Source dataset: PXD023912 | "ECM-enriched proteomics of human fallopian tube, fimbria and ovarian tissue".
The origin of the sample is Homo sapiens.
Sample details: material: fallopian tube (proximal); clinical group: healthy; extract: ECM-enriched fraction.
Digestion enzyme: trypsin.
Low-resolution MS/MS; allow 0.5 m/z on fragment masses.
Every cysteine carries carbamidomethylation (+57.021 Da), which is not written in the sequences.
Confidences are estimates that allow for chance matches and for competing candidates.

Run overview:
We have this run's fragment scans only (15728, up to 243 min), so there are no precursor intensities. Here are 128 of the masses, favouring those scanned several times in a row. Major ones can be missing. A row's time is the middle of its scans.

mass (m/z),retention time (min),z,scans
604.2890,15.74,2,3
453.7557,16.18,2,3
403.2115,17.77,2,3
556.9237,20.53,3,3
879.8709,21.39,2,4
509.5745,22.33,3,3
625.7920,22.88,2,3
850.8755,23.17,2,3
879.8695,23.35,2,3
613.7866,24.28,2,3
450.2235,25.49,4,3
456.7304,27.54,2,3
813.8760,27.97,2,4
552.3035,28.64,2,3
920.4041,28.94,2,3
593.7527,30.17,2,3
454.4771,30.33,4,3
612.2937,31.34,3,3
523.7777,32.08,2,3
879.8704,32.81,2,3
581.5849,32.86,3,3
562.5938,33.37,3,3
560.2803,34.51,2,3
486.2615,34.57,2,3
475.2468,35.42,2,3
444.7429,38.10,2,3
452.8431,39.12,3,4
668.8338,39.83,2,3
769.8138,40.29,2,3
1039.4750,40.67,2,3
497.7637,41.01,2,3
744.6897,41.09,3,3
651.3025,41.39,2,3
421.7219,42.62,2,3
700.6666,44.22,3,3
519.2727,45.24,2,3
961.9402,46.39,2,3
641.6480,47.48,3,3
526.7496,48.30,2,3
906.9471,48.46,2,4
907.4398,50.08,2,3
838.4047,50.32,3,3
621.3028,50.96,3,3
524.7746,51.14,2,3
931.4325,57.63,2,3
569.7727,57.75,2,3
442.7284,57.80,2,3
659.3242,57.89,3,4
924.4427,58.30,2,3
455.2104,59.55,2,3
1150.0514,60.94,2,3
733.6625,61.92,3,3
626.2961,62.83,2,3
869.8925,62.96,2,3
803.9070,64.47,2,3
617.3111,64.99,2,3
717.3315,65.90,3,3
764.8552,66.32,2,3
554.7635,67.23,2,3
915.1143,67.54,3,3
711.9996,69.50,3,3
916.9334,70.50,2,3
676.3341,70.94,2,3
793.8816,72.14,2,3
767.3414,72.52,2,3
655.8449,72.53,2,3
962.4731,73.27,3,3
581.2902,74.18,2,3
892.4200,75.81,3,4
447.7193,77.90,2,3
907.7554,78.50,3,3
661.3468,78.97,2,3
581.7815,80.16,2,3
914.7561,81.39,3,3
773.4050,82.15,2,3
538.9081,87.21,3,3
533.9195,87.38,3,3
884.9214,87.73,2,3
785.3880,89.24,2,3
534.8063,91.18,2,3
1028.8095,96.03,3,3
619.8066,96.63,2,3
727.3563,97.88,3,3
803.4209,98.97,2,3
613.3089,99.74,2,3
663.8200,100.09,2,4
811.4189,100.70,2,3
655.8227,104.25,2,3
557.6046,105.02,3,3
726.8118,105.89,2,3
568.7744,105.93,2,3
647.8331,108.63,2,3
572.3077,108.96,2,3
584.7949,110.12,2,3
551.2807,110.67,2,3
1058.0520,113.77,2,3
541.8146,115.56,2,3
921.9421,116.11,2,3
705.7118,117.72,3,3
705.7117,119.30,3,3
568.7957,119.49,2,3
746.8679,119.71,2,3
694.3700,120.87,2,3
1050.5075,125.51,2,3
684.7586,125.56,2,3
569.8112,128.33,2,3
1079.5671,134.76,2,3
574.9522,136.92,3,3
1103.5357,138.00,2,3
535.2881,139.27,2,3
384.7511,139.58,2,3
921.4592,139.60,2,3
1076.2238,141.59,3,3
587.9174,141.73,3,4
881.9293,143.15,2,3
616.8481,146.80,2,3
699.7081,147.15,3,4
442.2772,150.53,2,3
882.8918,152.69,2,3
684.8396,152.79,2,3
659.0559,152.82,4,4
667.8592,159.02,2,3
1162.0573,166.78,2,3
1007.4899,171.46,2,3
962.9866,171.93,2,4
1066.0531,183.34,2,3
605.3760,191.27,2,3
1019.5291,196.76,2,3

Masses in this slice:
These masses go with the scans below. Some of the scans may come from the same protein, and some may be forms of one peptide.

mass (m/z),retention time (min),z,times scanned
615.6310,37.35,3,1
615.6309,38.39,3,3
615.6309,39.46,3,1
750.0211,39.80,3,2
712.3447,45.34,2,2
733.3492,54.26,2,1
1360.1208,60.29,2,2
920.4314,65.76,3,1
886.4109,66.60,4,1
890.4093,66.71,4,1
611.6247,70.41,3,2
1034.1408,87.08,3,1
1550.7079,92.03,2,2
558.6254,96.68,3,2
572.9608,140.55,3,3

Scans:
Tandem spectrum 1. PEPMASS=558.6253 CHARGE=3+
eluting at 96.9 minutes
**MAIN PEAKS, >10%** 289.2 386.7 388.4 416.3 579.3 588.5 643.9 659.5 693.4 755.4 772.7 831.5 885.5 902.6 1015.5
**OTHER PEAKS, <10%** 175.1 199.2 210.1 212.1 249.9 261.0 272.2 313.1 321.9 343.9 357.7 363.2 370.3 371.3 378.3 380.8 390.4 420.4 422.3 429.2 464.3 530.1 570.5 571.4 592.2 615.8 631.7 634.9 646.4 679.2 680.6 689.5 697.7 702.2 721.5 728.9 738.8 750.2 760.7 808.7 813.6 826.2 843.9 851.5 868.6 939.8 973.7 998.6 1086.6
Sequences that fit: {"FLEQQNAALAAEVNR": "secure, 99%"}
Peaks accounted for: 175.1 -> y1; 289.2 -> y2; 388.4 -> y3; 588.5 -> y5; 659.5 -> y6; 772.7 -> y7; 386.7 -> y7^2; 422.3 -> y8^2; 390.4 -> b3; 646.4 -> b5; 760.7 -> b6; 831.5 -> b7; 416.3 -> b7^2; 902.6 -> b8; 1015.5 -> b9; 1086.6 -> b10; 643.9 -> b12^2; 693.4 -> b13^2; 371.3 -> y3-NH3; 571.4 -> y5-NH3; 813.6 -> b7-H2O; 885.5 -> b8-NH3

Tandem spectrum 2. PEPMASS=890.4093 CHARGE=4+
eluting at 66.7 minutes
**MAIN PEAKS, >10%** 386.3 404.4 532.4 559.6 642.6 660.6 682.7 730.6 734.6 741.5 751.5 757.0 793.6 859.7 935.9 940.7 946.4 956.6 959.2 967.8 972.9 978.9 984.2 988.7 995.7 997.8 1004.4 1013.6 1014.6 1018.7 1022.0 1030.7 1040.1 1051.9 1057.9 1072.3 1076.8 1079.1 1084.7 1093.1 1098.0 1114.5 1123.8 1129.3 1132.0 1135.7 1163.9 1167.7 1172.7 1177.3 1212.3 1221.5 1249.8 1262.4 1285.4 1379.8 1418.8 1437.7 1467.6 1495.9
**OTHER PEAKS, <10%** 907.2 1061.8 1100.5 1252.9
Sequences that fit: {"GPP(+15.99)GPM(+15.99)GPPGLAGPP(+15.99)GESGREGAP(+15.99)GAEGSP(+15.99)GRDGSP(+15.99)GAK": "outside chance, 15%", "GP(+15.99)P(+15.99)GPMGPPGLAGPP(+15.99)GESGREGAP(+15.99)GAEGSP(+15.99)GRDGSP(+15.99)GAK": "outside chance, 15%", "another sequence or form": "favoured, 70%"}
Peaks accounted for under the best match: 532.4 -> y6; 1172.7 -> y25^2; 1249.8 -> y27^2; 1418.8 -> y31^2; 946.4 -> y31^3; 1467.6 -> y32^2; 1495.9 -> y33^2; 997.8 -> y33^3; 1098.0 -> y36^3; 1135.7 -> y37^3; 972.9 -> b21^2; 1093.1 -> b24^2; 1057.9 -> b35^3; 1114.5 -> b37^3; 1100.5 -> b13-H2O or y12-NH3; 1221.5 -> b27^2 or y26^2

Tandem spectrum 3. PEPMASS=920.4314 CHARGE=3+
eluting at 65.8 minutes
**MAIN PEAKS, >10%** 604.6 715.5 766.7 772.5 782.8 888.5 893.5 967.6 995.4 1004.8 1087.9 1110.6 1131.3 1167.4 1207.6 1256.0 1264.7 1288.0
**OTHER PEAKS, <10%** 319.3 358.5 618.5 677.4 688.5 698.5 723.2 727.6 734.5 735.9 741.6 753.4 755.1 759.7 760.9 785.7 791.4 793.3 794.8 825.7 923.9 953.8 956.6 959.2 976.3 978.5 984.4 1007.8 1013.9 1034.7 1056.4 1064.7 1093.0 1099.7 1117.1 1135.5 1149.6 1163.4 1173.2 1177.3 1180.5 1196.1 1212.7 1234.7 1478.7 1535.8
Sequences that fit: {"QGPSGASGERGPP(+15.99)GP(+15.99)MGPPGLAGPP(+15.99)GESGR": "outside chance, 35%", "QGPSGASGERGPP(+15.99)GPM(+15.99)GPPGLAGPP(+15.99)GESGR": "outside chance, 20%", "QGPSGASGERGP(+15.99)P(+15.99)GPMGPPGLAGPP(+15.99)GESGR": "outside chance, 10%", "another sequence or form": "outside chance, 35%"}
Peaks accounted for under the best match: 319.3 -> y3; 618.5 -> y6; 715.5 -> y7; 358.5 -> y7^2; 772.5 -> y8; 956.6 -> y10; 1110.6 -> y12; 1207.6 -> y13; 604.6 -> y13^2; 1264.7 -> y14; 888.5 -> y19^2; 995.4 -> y21^2; 1087.9 -> y23^2; 1167.4 -> y25^2; 1288.0 -> y28^2; 984.4 -> b11; 825.7 -> b18^2; 959.2 -> b21^2; 753.4 -> b9-H2O; 967.6 -> b11-NH3; 1234.7 -> b14-NH3; 1478.7 -> b16-NH3; 893.5 -> b20-H2O^2; 755.1 -> y16^2 or y24^3; 1256.0 -> b28-H2O^2 or b28-NH3^2

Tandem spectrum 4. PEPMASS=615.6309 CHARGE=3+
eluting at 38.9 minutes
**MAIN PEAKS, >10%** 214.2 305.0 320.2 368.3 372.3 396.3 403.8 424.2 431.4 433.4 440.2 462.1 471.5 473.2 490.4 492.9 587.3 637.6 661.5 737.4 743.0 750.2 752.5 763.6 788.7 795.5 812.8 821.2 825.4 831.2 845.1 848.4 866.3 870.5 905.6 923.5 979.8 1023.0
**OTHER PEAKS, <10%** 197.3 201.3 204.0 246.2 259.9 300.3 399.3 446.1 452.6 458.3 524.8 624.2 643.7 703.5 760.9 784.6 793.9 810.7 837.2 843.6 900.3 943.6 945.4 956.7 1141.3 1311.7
Sequences that fit: {"VGP(+15.99)P(+15.99)GPSGNAGPP(+15.99)GP(+15.99)P(+15.99)GPAGK": "uncertain, 40%", "VGP(+15.99)P(+15.99)GPSGNAGP(+15.99)P(+15.99)GPP(+15.99)GPAGK": "outside chance, 20%", "VGPP(+15.99)GP(+15.99)SGNAGPP(+15.99)GP(+15.99)P(+15.99)GPAGK": "outside chance, 5%", "another sequence or form": "outside chance, 35%"}
Peaks accounted for under the best match: 204.0 -> y2; 372.3 -> y4; 825.4 -> y9; 462.1 -> y10^2; 490.4 -> y11^2; 703.5 -> y16^2; 788.7 -> y18^2; 845.1 -> y19^2; 440.2 -> b5; 624.2 -> b7; 795.5 -> b9; 866.3 -> b10; 923.5 -> b11; 737.4 -> b17^2; 848.4 -> b10-H2O

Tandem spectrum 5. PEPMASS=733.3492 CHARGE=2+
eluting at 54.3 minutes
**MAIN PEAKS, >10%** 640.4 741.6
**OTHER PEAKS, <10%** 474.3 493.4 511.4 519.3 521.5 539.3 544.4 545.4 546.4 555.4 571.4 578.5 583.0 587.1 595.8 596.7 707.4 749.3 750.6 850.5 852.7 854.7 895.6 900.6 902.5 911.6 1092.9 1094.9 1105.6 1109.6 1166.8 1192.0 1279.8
Sequences that fit: {"GEP(+15.99)GPTGLP(+15.99)GPP(+15.99)GER": "favoured, 70%", "another sequence or form": "outside chance, 30%"}
Peaks accounted for: 571.4 -> y5; 741.6 -> y7; 854.7 -> y8; 911.6 -> y9; 640.4 -> y13^2; 555.4 -> b6; 707.4 -> b8-H2O

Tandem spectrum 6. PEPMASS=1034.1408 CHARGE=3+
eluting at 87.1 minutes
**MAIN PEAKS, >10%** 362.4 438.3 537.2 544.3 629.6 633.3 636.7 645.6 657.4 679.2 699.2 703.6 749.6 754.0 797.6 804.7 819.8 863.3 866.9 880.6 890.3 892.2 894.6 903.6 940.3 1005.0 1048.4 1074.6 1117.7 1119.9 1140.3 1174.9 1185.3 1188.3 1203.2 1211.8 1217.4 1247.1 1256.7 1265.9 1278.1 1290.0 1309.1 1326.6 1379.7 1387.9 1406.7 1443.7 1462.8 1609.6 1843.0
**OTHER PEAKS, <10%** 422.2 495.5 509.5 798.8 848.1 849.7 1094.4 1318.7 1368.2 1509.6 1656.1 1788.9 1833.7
Sequences that fit: {"GLP(+15.99)GPP(+15.99)GAP(+15.99)GPQGFQGPPGEP(+15.99)GEP(+15.99)GASGPMGP(+15.99)R": "outside chance, 15%", "GLP(+15.99)GPP(+15.99)GAP(+15.99)GPQGFQGPPGEP(+15.99)GEP(+15.99)GASGPM(+15.99)GPR": "outside chance, 15%", "another sequence or form": "favoured, 70%"}
Peaks accounted for under the best match: 544.3 -> y11^2; 1443.7 -> y15; 819.8 -> y17^2; 848.1 -> y18^2; 1211.8 -> y25^2; 1247.1 -> y26^2; 438.3 -> b5; 679.2 -> b8; 1074.6 -> b12; 1406.7 -> b15; 699.2 -> y7-H2O; 940.3 -> y10-H2O; 1005.0 -> y21-H2O^2; 1117.7 -> y23-H2O^2

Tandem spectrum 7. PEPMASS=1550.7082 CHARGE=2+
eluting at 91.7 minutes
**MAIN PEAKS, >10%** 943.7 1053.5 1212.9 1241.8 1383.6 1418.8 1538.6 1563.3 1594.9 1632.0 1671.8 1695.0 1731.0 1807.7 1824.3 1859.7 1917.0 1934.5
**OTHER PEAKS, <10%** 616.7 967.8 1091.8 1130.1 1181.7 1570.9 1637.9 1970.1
Sequences that fit: {"GLP(+15.99)GP(+15.99)P(+15.99)GAPGPQGFQGP(+15.99)PGEP(+15.99)GEP(+15.99)GASGPMGPR": "outside chance, 10%", "GLP(+15.99)GPP(+15.99)GAP(+15.99)GPQGFQGP(+15.99)PGEP(+15.99)GEPGASGPM(+15.99)GPR": "outside chance, 10%", "GLP(+15.99)GP(+15.99)P(+15.99)GAPGPQGFQGPP(+15.99)GEP(+15.99)GEPGASGPM(+15.99)GPR": "outside chance, 10%", "another sequence or form": "favoured, 70%"}
Peaks accounted for under the best match: 1241.8 -> y13; 1637.9 -> y17; 1695.0 -> y18; 1970.1 -> y20; 1731.0 -> b19; 1859.7 -> b20; 1053.5 -> y11-H2O

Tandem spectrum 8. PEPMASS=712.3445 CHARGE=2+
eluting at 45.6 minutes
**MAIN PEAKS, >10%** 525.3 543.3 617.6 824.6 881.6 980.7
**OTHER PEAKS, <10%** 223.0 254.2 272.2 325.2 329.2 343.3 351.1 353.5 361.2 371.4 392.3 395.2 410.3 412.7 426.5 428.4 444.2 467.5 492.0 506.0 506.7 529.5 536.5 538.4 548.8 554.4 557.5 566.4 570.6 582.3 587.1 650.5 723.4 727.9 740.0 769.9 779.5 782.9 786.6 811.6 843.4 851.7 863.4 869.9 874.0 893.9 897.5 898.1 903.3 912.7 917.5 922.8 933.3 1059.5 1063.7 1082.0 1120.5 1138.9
Sequences that fit: {"GDP(+15.99)GTVGPP(+15.99)GPVGER": "favoured, 70%", "another sequence or form": "outside chance, 30%"}
Peaks accounted for: 557.5 -> y5; 824.6 -> y8; 881.6 -> y9; 980.7 -> y10; 444.2 -> b5; 543.3 -> b6; 617.6 -> y13-H2O^2; 325.2 -> b4-H2O; 525.3 -> b6-H2O; 582.3 -> b7-H2O

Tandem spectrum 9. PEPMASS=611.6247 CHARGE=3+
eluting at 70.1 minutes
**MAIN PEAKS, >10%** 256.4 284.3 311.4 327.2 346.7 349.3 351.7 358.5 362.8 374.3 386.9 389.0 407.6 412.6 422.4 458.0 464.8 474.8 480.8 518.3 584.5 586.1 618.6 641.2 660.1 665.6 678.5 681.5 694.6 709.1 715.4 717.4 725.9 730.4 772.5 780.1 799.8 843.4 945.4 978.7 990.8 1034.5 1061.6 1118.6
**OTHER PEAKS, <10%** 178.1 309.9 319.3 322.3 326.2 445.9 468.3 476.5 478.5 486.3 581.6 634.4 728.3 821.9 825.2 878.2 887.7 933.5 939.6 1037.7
Sequences that fit: {"GPP(+15.99)GPMGPP(+15.99)GLAGPP(+15.99)GESGR": "outside chance, 25%", "GPPGPM(+15.99)GPP(+15.99)GLAGPP(+15.99)GESGR": "outside chance, 5%", "another sequence or form": "favoured, 70%"}
Peaks accounted for under the best match: 319.3 -> y3; 618.6 -> y6; 309.9 -> y6^2; 715.4 -> y7; 358.5 -> y7^2; 772.5 -> y8; 386.9 -> y8^2; 843.4 -> y9; 641.2 -> y14^2; 422.4 -> b5; 990.8 -> b11; 1061.6 -> b12; 1118.6 -> b13; 939.6 -> y10-NH3

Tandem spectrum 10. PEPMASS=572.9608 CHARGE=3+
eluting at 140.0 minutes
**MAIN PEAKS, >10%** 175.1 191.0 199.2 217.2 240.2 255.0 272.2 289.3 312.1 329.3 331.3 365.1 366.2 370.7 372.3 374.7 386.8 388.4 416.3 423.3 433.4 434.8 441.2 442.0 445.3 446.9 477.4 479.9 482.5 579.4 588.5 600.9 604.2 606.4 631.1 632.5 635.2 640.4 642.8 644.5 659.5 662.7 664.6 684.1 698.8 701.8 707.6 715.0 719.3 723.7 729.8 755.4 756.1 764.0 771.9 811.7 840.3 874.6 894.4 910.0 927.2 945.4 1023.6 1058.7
Compared with scan 1, the neutral mass is about 43.01 Da heavier. Shared peaks include that scan's y1, y2, y3, y5, y6 and y7^2. Shifted by that mass, divided by the ion's charge: that scan's b3 to 433.4, b7 to 874.6, b8 to 945.4, b9 to 1058.7, b13^2 to 715.0.
Sequences that fit: {"(+43.01)-FLEQQNAALAAEVNR": "probable, 85%", "another sequence or form": "outside chance, 15%"}
Peaks accounted for: 175.1 -> y1; 289.3 -> y2; 388.4 -> y3; 588.5 -> y5; 659.5 -> y6; 386.8 -> y7^2; 642.8 -> y12^2; 707.6 -> y13^2; 764.0 -> y14^2; 433.4 -> b3; 874.6 -> b7; 945.4 -> b8; 1058.7 -> b9; 600.9 -> b11^2; 715.0 -> b13^2; 771.9 -> b14^2

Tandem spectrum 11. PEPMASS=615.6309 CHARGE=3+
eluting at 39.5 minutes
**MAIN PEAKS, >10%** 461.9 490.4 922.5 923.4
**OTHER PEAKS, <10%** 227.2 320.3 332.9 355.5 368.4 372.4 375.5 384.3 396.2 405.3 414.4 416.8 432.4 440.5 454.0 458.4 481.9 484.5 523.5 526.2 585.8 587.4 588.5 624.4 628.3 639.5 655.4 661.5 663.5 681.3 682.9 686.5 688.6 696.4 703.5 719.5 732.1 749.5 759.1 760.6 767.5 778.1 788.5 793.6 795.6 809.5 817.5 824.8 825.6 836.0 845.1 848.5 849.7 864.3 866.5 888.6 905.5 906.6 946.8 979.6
Sequences that fit: {"VGP(+15.99)P(+15.99)GPSGNAGP(+15.99)P(+15.99)GPP(+15.99)GPAGK": "uncertain, 55%", "VGP(+15.99)P(+15.99)GPSGNAGP(+15.99)P(+15.99)GP(+15.99)PGPAGK": "outside chance, 10%", "another sequence or form": "outside chance, 35%"}
Peaks accounted for under the best match: 639.5 -> y7; 696.4 -> y8; 809.5 -> y9; 922.5 -> y10; 461.9 -> y10^2; 490.4 -> y11^2; 703.5 -> y16^2; 732.1 -> y17^2; 788.5 -> y18^2; 845.1 -> y19^2; 440.5 -> b5; 624.4 -> b7; 795.6 -> b9; 866.5 -> b10; 848.5 -> b10-H2O; 906.6 -> b11-NH3

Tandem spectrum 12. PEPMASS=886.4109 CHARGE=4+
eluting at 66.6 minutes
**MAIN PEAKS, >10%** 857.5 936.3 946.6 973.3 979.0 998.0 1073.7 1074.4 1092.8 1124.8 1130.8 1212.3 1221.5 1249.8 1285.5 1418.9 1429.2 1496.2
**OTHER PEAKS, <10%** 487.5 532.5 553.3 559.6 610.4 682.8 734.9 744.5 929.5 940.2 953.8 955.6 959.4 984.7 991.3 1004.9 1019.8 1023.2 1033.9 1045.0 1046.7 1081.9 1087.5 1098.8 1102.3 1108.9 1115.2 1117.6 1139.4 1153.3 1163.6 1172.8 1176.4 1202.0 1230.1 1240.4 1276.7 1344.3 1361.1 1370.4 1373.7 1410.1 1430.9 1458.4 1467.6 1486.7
Sequences that fit: {"GPP(+15.99)GPMGPPGLAGPP(+15.99)GESGREGAP(+15.99)GAEGSP(+15.99)GRDGSP(+15.99)GAK": "uncertain, 60%", "another sequence or form": "uncertain, 40%"}
Peaks accounted for: 532.5 -> y6; 973.3 -> y10; 1117.6 -> y12; 559.6 -> y12^2; 1023.2 -> y22^2; 1087.5 -> y23^2; 1172.8 -> y25^2; 1221.5 -> y26^2; 1249.8 -> y27^2; 1418.9 -> y31^2; 1496.2 -> y33^2; 1073.7 -> y35^3; 1092.8 -> y36^3; 553.3 -> b6; 610.4 -> b7; 1212.3 -> y26-H2O^2; 1285.5 -> y28^2 or b29^2

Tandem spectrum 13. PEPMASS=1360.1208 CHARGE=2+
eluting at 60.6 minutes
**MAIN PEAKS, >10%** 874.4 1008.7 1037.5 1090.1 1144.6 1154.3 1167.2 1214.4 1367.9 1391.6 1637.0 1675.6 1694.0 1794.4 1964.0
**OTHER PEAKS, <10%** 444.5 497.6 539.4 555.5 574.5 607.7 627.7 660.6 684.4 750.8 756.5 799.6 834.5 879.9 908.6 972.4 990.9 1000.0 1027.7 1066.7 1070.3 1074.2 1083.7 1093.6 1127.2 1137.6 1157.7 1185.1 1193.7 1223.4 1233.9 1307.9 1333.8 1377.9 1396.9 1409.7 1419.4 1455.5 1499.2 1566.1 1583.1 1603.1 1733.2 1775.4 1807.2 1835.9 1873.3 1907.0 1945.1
Sequences that fit: {"GAP(+15.99)GDRGEP(+15.99)GPP(+15.99)GPAGFAGPP(+15.99)GADGQP(+15.99)GAK": "outside chance, 30%", "another sequence or form": "favoured, 70%"}
Peaks accounted for: 1083.7 -> y12; 1964.0 -> y22; 756.5 -> b8; 1193.7 -> b13; 1637.0 -> b18; 1694.0 -> b19; 555.5 -> y6-H2O; 799.6 -> y9-NH3; 1008.7 -> y11-H2O; 1137.6 -> y13-NH3; 908.6 -> b10-H2O; 1214.4 -> b27-H2O^2; 1333.8 -> a15; 1566.1 -> b17 or y18-H2O

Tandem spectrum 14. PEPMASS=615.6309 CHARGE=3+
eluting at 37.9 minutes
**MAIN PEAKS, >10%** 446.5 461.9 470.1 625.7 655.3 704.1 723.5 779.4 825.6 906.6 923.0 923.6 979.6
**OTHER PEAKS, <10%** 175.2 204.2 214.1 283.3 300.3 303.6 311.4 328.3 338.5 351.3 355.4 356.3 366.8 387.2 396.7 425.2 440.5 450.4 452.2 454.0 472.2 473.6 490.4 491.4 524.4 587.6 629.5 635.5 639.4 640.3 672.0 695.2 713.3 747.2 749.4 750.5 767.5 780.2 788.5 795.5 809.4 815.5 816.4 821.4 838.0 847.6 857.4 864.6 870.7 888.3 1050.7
Sequences that fit: {"VGP(+15.99)P(+15.99)GPSGNAGPP(+15.99)GP(+15.99)P(+15.99)GPAGK": "outside chance, 15%", "VGP(+15.99)P(+15.99)GPSGNAGPP(+15.99)GPP(+15.99)GP(+15.99)AGK": "outside chance, 10%", "another sequence or form": "favoured, 75%"}
Peaks accounted for under the best match: 204.2 -> y2; 825.6 -> y9; 461.9 -> y10^2; 979.6 -> y11; 490.4 -> y11^2; 1050.7 -> y12; 788.5 -> y18^2; 440.5 -> b5; 795.5 -> b9; 923.6 -> b11; 779.4 -> y18-H2O^2; 906.6 -> b11-NH3; 655.3 -> y15^2 or y7

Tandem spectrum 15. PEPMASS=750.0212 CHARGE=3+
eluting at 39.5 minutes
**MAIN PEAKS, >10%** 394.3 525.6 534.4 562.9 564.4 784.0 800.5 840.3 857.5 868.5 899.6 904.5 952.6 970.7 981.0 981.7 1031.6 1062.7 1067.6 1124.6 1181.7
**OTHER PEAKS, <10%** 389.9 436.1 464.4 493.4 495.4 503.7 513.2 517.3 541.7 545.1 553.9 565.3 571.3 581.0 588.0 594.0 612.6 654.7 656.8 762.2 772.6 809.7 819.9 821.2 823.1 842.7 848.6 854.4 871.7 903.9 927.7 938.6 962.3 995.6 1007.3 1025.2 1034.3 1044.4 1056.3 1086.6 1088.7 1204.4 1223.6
Sequences that fit: {"GETGPAGRP(+15.99)GEVGPP(+15.99)GP(+15.99)P(+15.99)GP(+15.99)AGEK": "favoured, 70%", "another sequence or form": "outside chance, 30%"}
Peaks accounted for: 517.3 -> y5; 800.5 -> y8; 857.5 -> y9; 1067.6 -> y11; 534.4 -> y11^2; 1223.6 -> y13; 612.6 -> y13^2; 762.2 -> y16^2; 840.3 -> y17^2; 868.5 -> y18^2; 952.6 -> y20^2; 981.0 -> y21^2; 1031.6 -> y22^2; 1181.7 -> b13; 495.4 -> b6-H2O; 562.9 -> y12^2 or b12^2; 1124.6 -> y12 or b12

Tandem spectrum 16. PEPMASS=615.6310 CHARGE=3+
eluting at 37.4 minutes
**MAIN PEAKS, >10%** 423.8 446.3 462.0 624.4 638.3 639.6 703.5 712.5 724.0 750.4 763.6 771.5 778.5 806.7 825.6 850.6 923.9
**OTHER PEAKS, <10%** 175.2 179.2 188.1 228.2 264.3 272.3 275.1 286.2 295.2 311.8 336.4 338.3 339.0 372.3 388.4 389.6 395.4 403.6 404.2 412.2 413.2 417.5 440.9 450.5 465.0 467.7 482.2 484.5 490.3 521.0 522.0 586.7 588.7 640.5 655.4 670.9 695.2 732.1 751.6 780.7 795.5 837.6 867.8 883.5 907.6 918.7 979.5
Sequences that fit: {"VGP(+15.99)P(+15.99)GPSGNAGPP(+15.99)GP(+15.99)P(+15.99)GPAGK": "uncertain, 40%", "VGP(+15.99)P(+15.99)GPSGNAGPP(+15.99)GPP(+15.99)GP(+15.99)AGK": "outside chance, 20%", "VGPP(+15.99)GP(+15.99)SGNAGPP(+15.99)GP(+15.99)P(+15.99)GPAGK": "outside chance, 5%", "another sequence or form": "outside chance, 35%"}
Peaks accounted for under the best match: 372.3 -> y4; 655.4 -> y7; 712.5 -> y8; 825.6 -> y9; 462.0 -> y10^2; 979.5 -> y11; 703.5 -> y16^2; 732.1 -> y17^2; 624.4 -> b7; 795.5 -> b9; 638.3 -> y7-NH3; 778.5 -> b9-NH3

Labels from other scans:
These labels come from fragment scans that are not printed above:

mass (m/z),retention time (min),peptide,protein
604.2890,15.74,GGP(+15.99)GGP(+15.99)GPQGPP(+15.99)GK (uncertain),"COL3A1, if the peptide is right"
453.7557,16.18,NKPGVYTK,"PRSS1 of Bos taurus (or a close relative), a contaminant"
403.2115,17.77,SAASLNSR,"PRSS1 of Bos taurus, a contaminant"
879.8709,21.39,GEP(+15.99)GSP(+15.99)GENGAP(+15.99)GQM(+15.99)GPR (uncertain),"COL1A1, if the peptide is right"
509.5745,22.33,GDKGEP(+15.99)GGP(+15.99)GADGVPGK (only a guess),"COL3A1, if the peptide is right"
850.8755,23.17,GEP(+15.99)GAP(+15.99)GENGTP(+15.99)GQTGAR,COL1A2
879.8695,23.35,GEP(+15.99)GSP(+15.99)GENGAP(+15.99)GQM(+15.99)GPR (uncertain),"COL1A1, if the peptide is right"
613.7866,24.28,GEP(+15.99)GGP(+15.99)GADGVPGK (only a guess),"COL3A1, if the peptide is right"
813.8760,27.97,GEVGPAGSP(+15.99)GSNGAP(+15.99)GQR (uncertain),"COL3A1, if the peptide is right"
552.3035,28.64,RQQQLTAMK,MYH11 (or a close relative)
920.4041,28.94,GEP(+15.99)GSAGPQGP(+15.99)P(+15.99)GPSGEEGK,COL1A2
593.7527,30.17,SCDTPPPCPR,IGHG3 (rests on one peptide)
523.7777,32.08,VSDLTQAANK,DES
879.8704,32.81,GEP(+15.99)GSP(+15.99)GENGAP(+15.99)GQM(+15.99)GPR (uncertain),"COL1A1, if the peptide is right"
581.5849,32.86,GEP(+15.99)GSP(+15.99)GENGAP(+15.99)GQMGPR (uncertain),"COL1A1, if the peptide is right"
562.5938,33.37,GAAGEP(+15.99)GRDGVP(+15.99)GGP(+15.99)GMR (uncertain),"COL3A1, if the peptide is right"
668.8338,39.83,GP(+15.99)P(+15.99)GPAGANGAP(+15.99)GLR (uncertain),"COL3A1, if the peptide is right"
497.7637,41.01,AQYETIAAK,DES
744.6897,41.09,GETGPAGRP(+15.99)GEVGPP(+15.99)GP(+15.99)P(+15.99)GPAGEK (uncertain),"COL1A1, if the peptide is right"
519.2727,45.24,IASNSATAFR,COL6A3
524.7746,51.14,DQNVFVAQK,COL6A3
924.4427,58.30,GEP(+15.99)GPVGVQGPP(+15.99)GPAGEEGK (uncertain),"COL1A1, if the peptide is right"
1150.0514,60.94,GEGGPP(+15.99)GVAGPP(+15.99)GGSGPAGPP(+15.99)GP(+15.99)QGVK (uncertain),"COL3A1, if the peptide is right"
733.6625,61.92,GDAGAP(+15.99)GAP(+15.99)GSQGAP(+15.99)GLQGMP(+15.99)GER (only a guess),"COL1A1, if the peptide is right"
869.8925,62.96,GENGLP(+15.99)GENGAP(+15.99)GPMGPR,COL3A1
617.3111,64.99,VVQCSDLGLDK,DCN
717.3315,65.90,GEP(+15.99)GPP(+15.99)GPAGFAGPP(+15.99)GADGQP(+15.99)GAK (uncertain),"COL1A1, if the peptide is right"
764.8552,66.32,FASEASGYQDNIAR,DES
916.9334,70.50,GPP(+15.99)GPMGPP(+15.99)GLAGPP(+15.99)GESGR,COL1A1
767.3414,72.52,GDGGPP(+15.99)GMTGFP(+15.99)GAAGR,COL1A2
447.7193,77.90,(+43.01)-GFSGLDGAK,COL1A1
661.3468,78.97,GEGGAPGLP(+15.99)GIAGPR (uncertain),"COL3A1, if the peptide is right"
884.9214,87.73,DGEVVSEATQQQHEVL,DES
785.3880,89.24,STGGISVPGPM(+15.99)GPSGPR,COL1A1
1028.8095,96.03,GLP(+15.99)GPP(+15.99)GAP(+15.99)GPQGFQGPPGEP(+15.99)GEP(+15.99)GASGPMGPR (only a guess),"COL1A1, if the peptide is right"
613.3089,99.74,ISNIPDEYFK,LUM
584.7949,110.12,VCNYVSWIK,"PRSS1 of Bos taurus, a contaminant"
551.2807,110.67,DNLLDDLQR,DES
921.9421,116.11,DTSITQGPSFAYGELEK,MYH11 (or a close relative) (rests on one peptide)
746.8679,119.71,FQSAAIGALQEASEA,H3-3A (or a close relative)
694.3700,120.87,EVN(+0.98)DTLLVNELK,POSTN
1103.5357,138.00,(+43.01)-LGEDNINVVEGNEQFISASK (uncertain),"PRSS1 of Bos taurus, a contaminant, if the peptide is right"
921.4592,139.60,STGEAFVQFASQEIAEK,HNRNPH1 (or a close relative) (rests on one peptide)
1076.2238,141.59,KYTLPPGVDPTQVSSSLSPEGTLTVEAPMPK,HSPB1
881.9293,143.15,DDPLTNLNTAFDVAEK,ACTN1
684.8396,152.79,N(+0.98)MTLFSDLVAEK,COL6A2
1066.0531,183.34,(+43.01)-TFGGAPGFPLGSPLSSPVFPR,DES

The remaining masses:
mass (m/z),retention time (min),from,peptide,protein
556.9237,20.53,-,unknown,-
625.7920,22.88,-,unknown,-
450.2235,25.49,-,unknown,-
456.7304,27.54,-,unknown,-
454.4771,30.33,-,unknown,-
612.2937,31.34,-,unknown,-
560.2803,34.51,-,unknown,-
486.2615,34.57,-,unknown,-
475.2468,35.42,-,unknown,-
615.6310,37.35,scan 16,VGP(+15.99)P(+15.99)GPSGNAGPP(+15.99)GP(+15.99)P(+15.99)GPAGK (only a guess),"COL1A1, if the peptide is right"
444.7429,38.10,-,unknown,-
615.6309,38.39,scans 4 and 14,VGP(+15.99)P(+15.99)GPSGNAGPP(+15.99)GP(+15.99)P(+15.99)GPAGK (only a guess),"COL1A1, if the peptide is right"
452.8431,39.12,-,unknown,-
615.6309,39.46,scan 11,VGP(+15.99)P(+15.99)GPSGNAGP(+15.99)P(+15.99)GPP(+15.99)GPAGK (uncertain),"COL1A1, if the peptide is right"
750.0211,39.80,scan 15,GETGPAGRP(+15.99)GEVGPP(+15.99)GP(+15.99)P(+15.99)GP(+15.99)AGEK (uncertain),"COL1A1, if the peptide is right"
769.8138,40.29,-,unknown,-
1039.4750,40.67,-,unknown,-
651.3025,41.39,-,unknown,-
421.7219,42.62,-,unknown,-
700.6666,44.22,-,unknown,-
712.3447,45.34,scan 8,GDP(+15.99)GTVGPP(+15.99)GPVGER (uncertain),"COL5A2, if the peptide is right"
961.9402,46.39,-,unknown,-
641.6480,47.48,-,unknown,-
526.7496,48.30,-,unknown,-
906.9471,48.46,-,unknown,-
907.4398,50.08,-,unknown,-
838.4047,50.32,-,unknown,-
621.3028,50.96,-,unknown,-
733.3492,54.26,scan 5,GEP(+15.99)GPTGLP(+15.99)GPP(+15.99)GER (uncertain),"COL1A1, if the peptide is right"
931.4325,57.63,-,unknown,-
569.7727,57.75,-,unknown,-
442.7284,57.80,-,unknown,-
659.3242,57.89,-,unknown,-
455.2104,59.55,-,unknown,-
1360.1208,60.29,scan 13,GAP(+15.99)GDRGEP(+15.99)GPP(+15.99)GPAGFAGPP(+15.99)GADGQP(+15.99)GAK (only a guess),"COL1A1, if the peptide is right"
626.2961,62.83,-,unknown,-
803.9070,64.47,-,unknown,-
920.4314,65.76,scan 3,QGPSGASGERGPP(+15.99)GP(+15.99)MGPPGLAGPP(+15.99)GESGR (only a guess),"COL1A1, if the peptide is right"
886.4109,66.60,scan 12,GPP(+15.99)GPMGPPGLAGPP(+15.99)GESGREGAP(+15.99)GAEGSP(+15.99)GRDGSP(+15.99)GAK (uncertain),"COL1A1, if the peptide is right"
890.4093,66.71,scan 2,GPP(+15.99)GPM(+15.99)GPPGLAGPP(+15.99)GESGREGAP(+15.99)GAEGSP(+15.99)GRDGSP(+15.99)GAK (only a guess),"COL1A1, if the peptide is right"
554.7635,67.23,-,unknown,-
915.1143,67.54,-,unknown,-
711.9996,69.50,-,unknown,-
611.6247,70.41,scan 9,GPP(+15.99)GPMGPP(+15.99)GLAGPP(+15.99)GESGR (only a guess),"COL1A1, if the peptide is right"
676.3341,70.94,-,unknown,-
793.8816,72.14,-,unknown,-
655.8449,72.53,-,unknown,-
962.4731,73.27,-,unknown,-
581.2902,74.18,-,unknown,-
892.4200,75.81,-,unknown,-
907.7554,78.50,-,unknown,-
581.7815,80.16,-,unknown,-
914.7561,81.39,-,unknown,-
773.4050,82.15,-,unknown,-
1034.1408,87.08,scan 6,GLP(+15.99)GPP(+15.99)GAP(+15.99)GPQGFQGPPGEP(+15.99)GEP(+15.99)GASGPMGP(+15.99)R (only a guess),"COL1A1, if the peptide is right"
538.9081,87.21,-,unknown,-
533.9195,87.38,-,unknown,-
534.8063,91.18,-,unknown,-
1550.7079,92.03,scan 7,GLP(+15.99)GP(+15.99)P(+15.99)GAPGPQGFQGP(+15.99)PGEP(+15.99)GEP(+15.99)GASGPMGPR (only a guess),"COL1A1, if the peptide is right"
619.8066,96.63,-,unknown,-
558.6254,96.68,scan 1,FLEQQNAALAAEVNR,DES
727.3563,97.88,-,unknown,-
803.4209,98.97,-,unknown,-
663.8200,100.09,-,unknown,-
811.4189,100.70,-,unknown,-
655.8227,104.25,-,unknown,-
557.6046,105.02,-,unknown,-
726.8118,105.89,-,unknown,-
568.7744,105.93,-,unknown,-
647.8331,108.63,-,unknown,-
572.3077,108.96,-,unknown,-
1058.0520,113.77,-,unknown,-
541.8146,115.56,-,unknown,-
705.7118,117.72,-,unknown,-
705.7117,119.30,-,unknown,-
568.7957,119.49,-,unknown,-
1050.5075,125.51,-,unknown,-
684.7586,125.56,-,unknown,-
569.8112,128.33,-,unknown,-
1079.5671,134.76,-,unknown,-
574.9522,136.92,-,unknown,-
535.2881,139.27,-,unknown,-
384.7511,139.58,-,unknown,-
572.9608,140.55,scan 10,(+43.01)-FLEQQNAALAAEVNR,DES
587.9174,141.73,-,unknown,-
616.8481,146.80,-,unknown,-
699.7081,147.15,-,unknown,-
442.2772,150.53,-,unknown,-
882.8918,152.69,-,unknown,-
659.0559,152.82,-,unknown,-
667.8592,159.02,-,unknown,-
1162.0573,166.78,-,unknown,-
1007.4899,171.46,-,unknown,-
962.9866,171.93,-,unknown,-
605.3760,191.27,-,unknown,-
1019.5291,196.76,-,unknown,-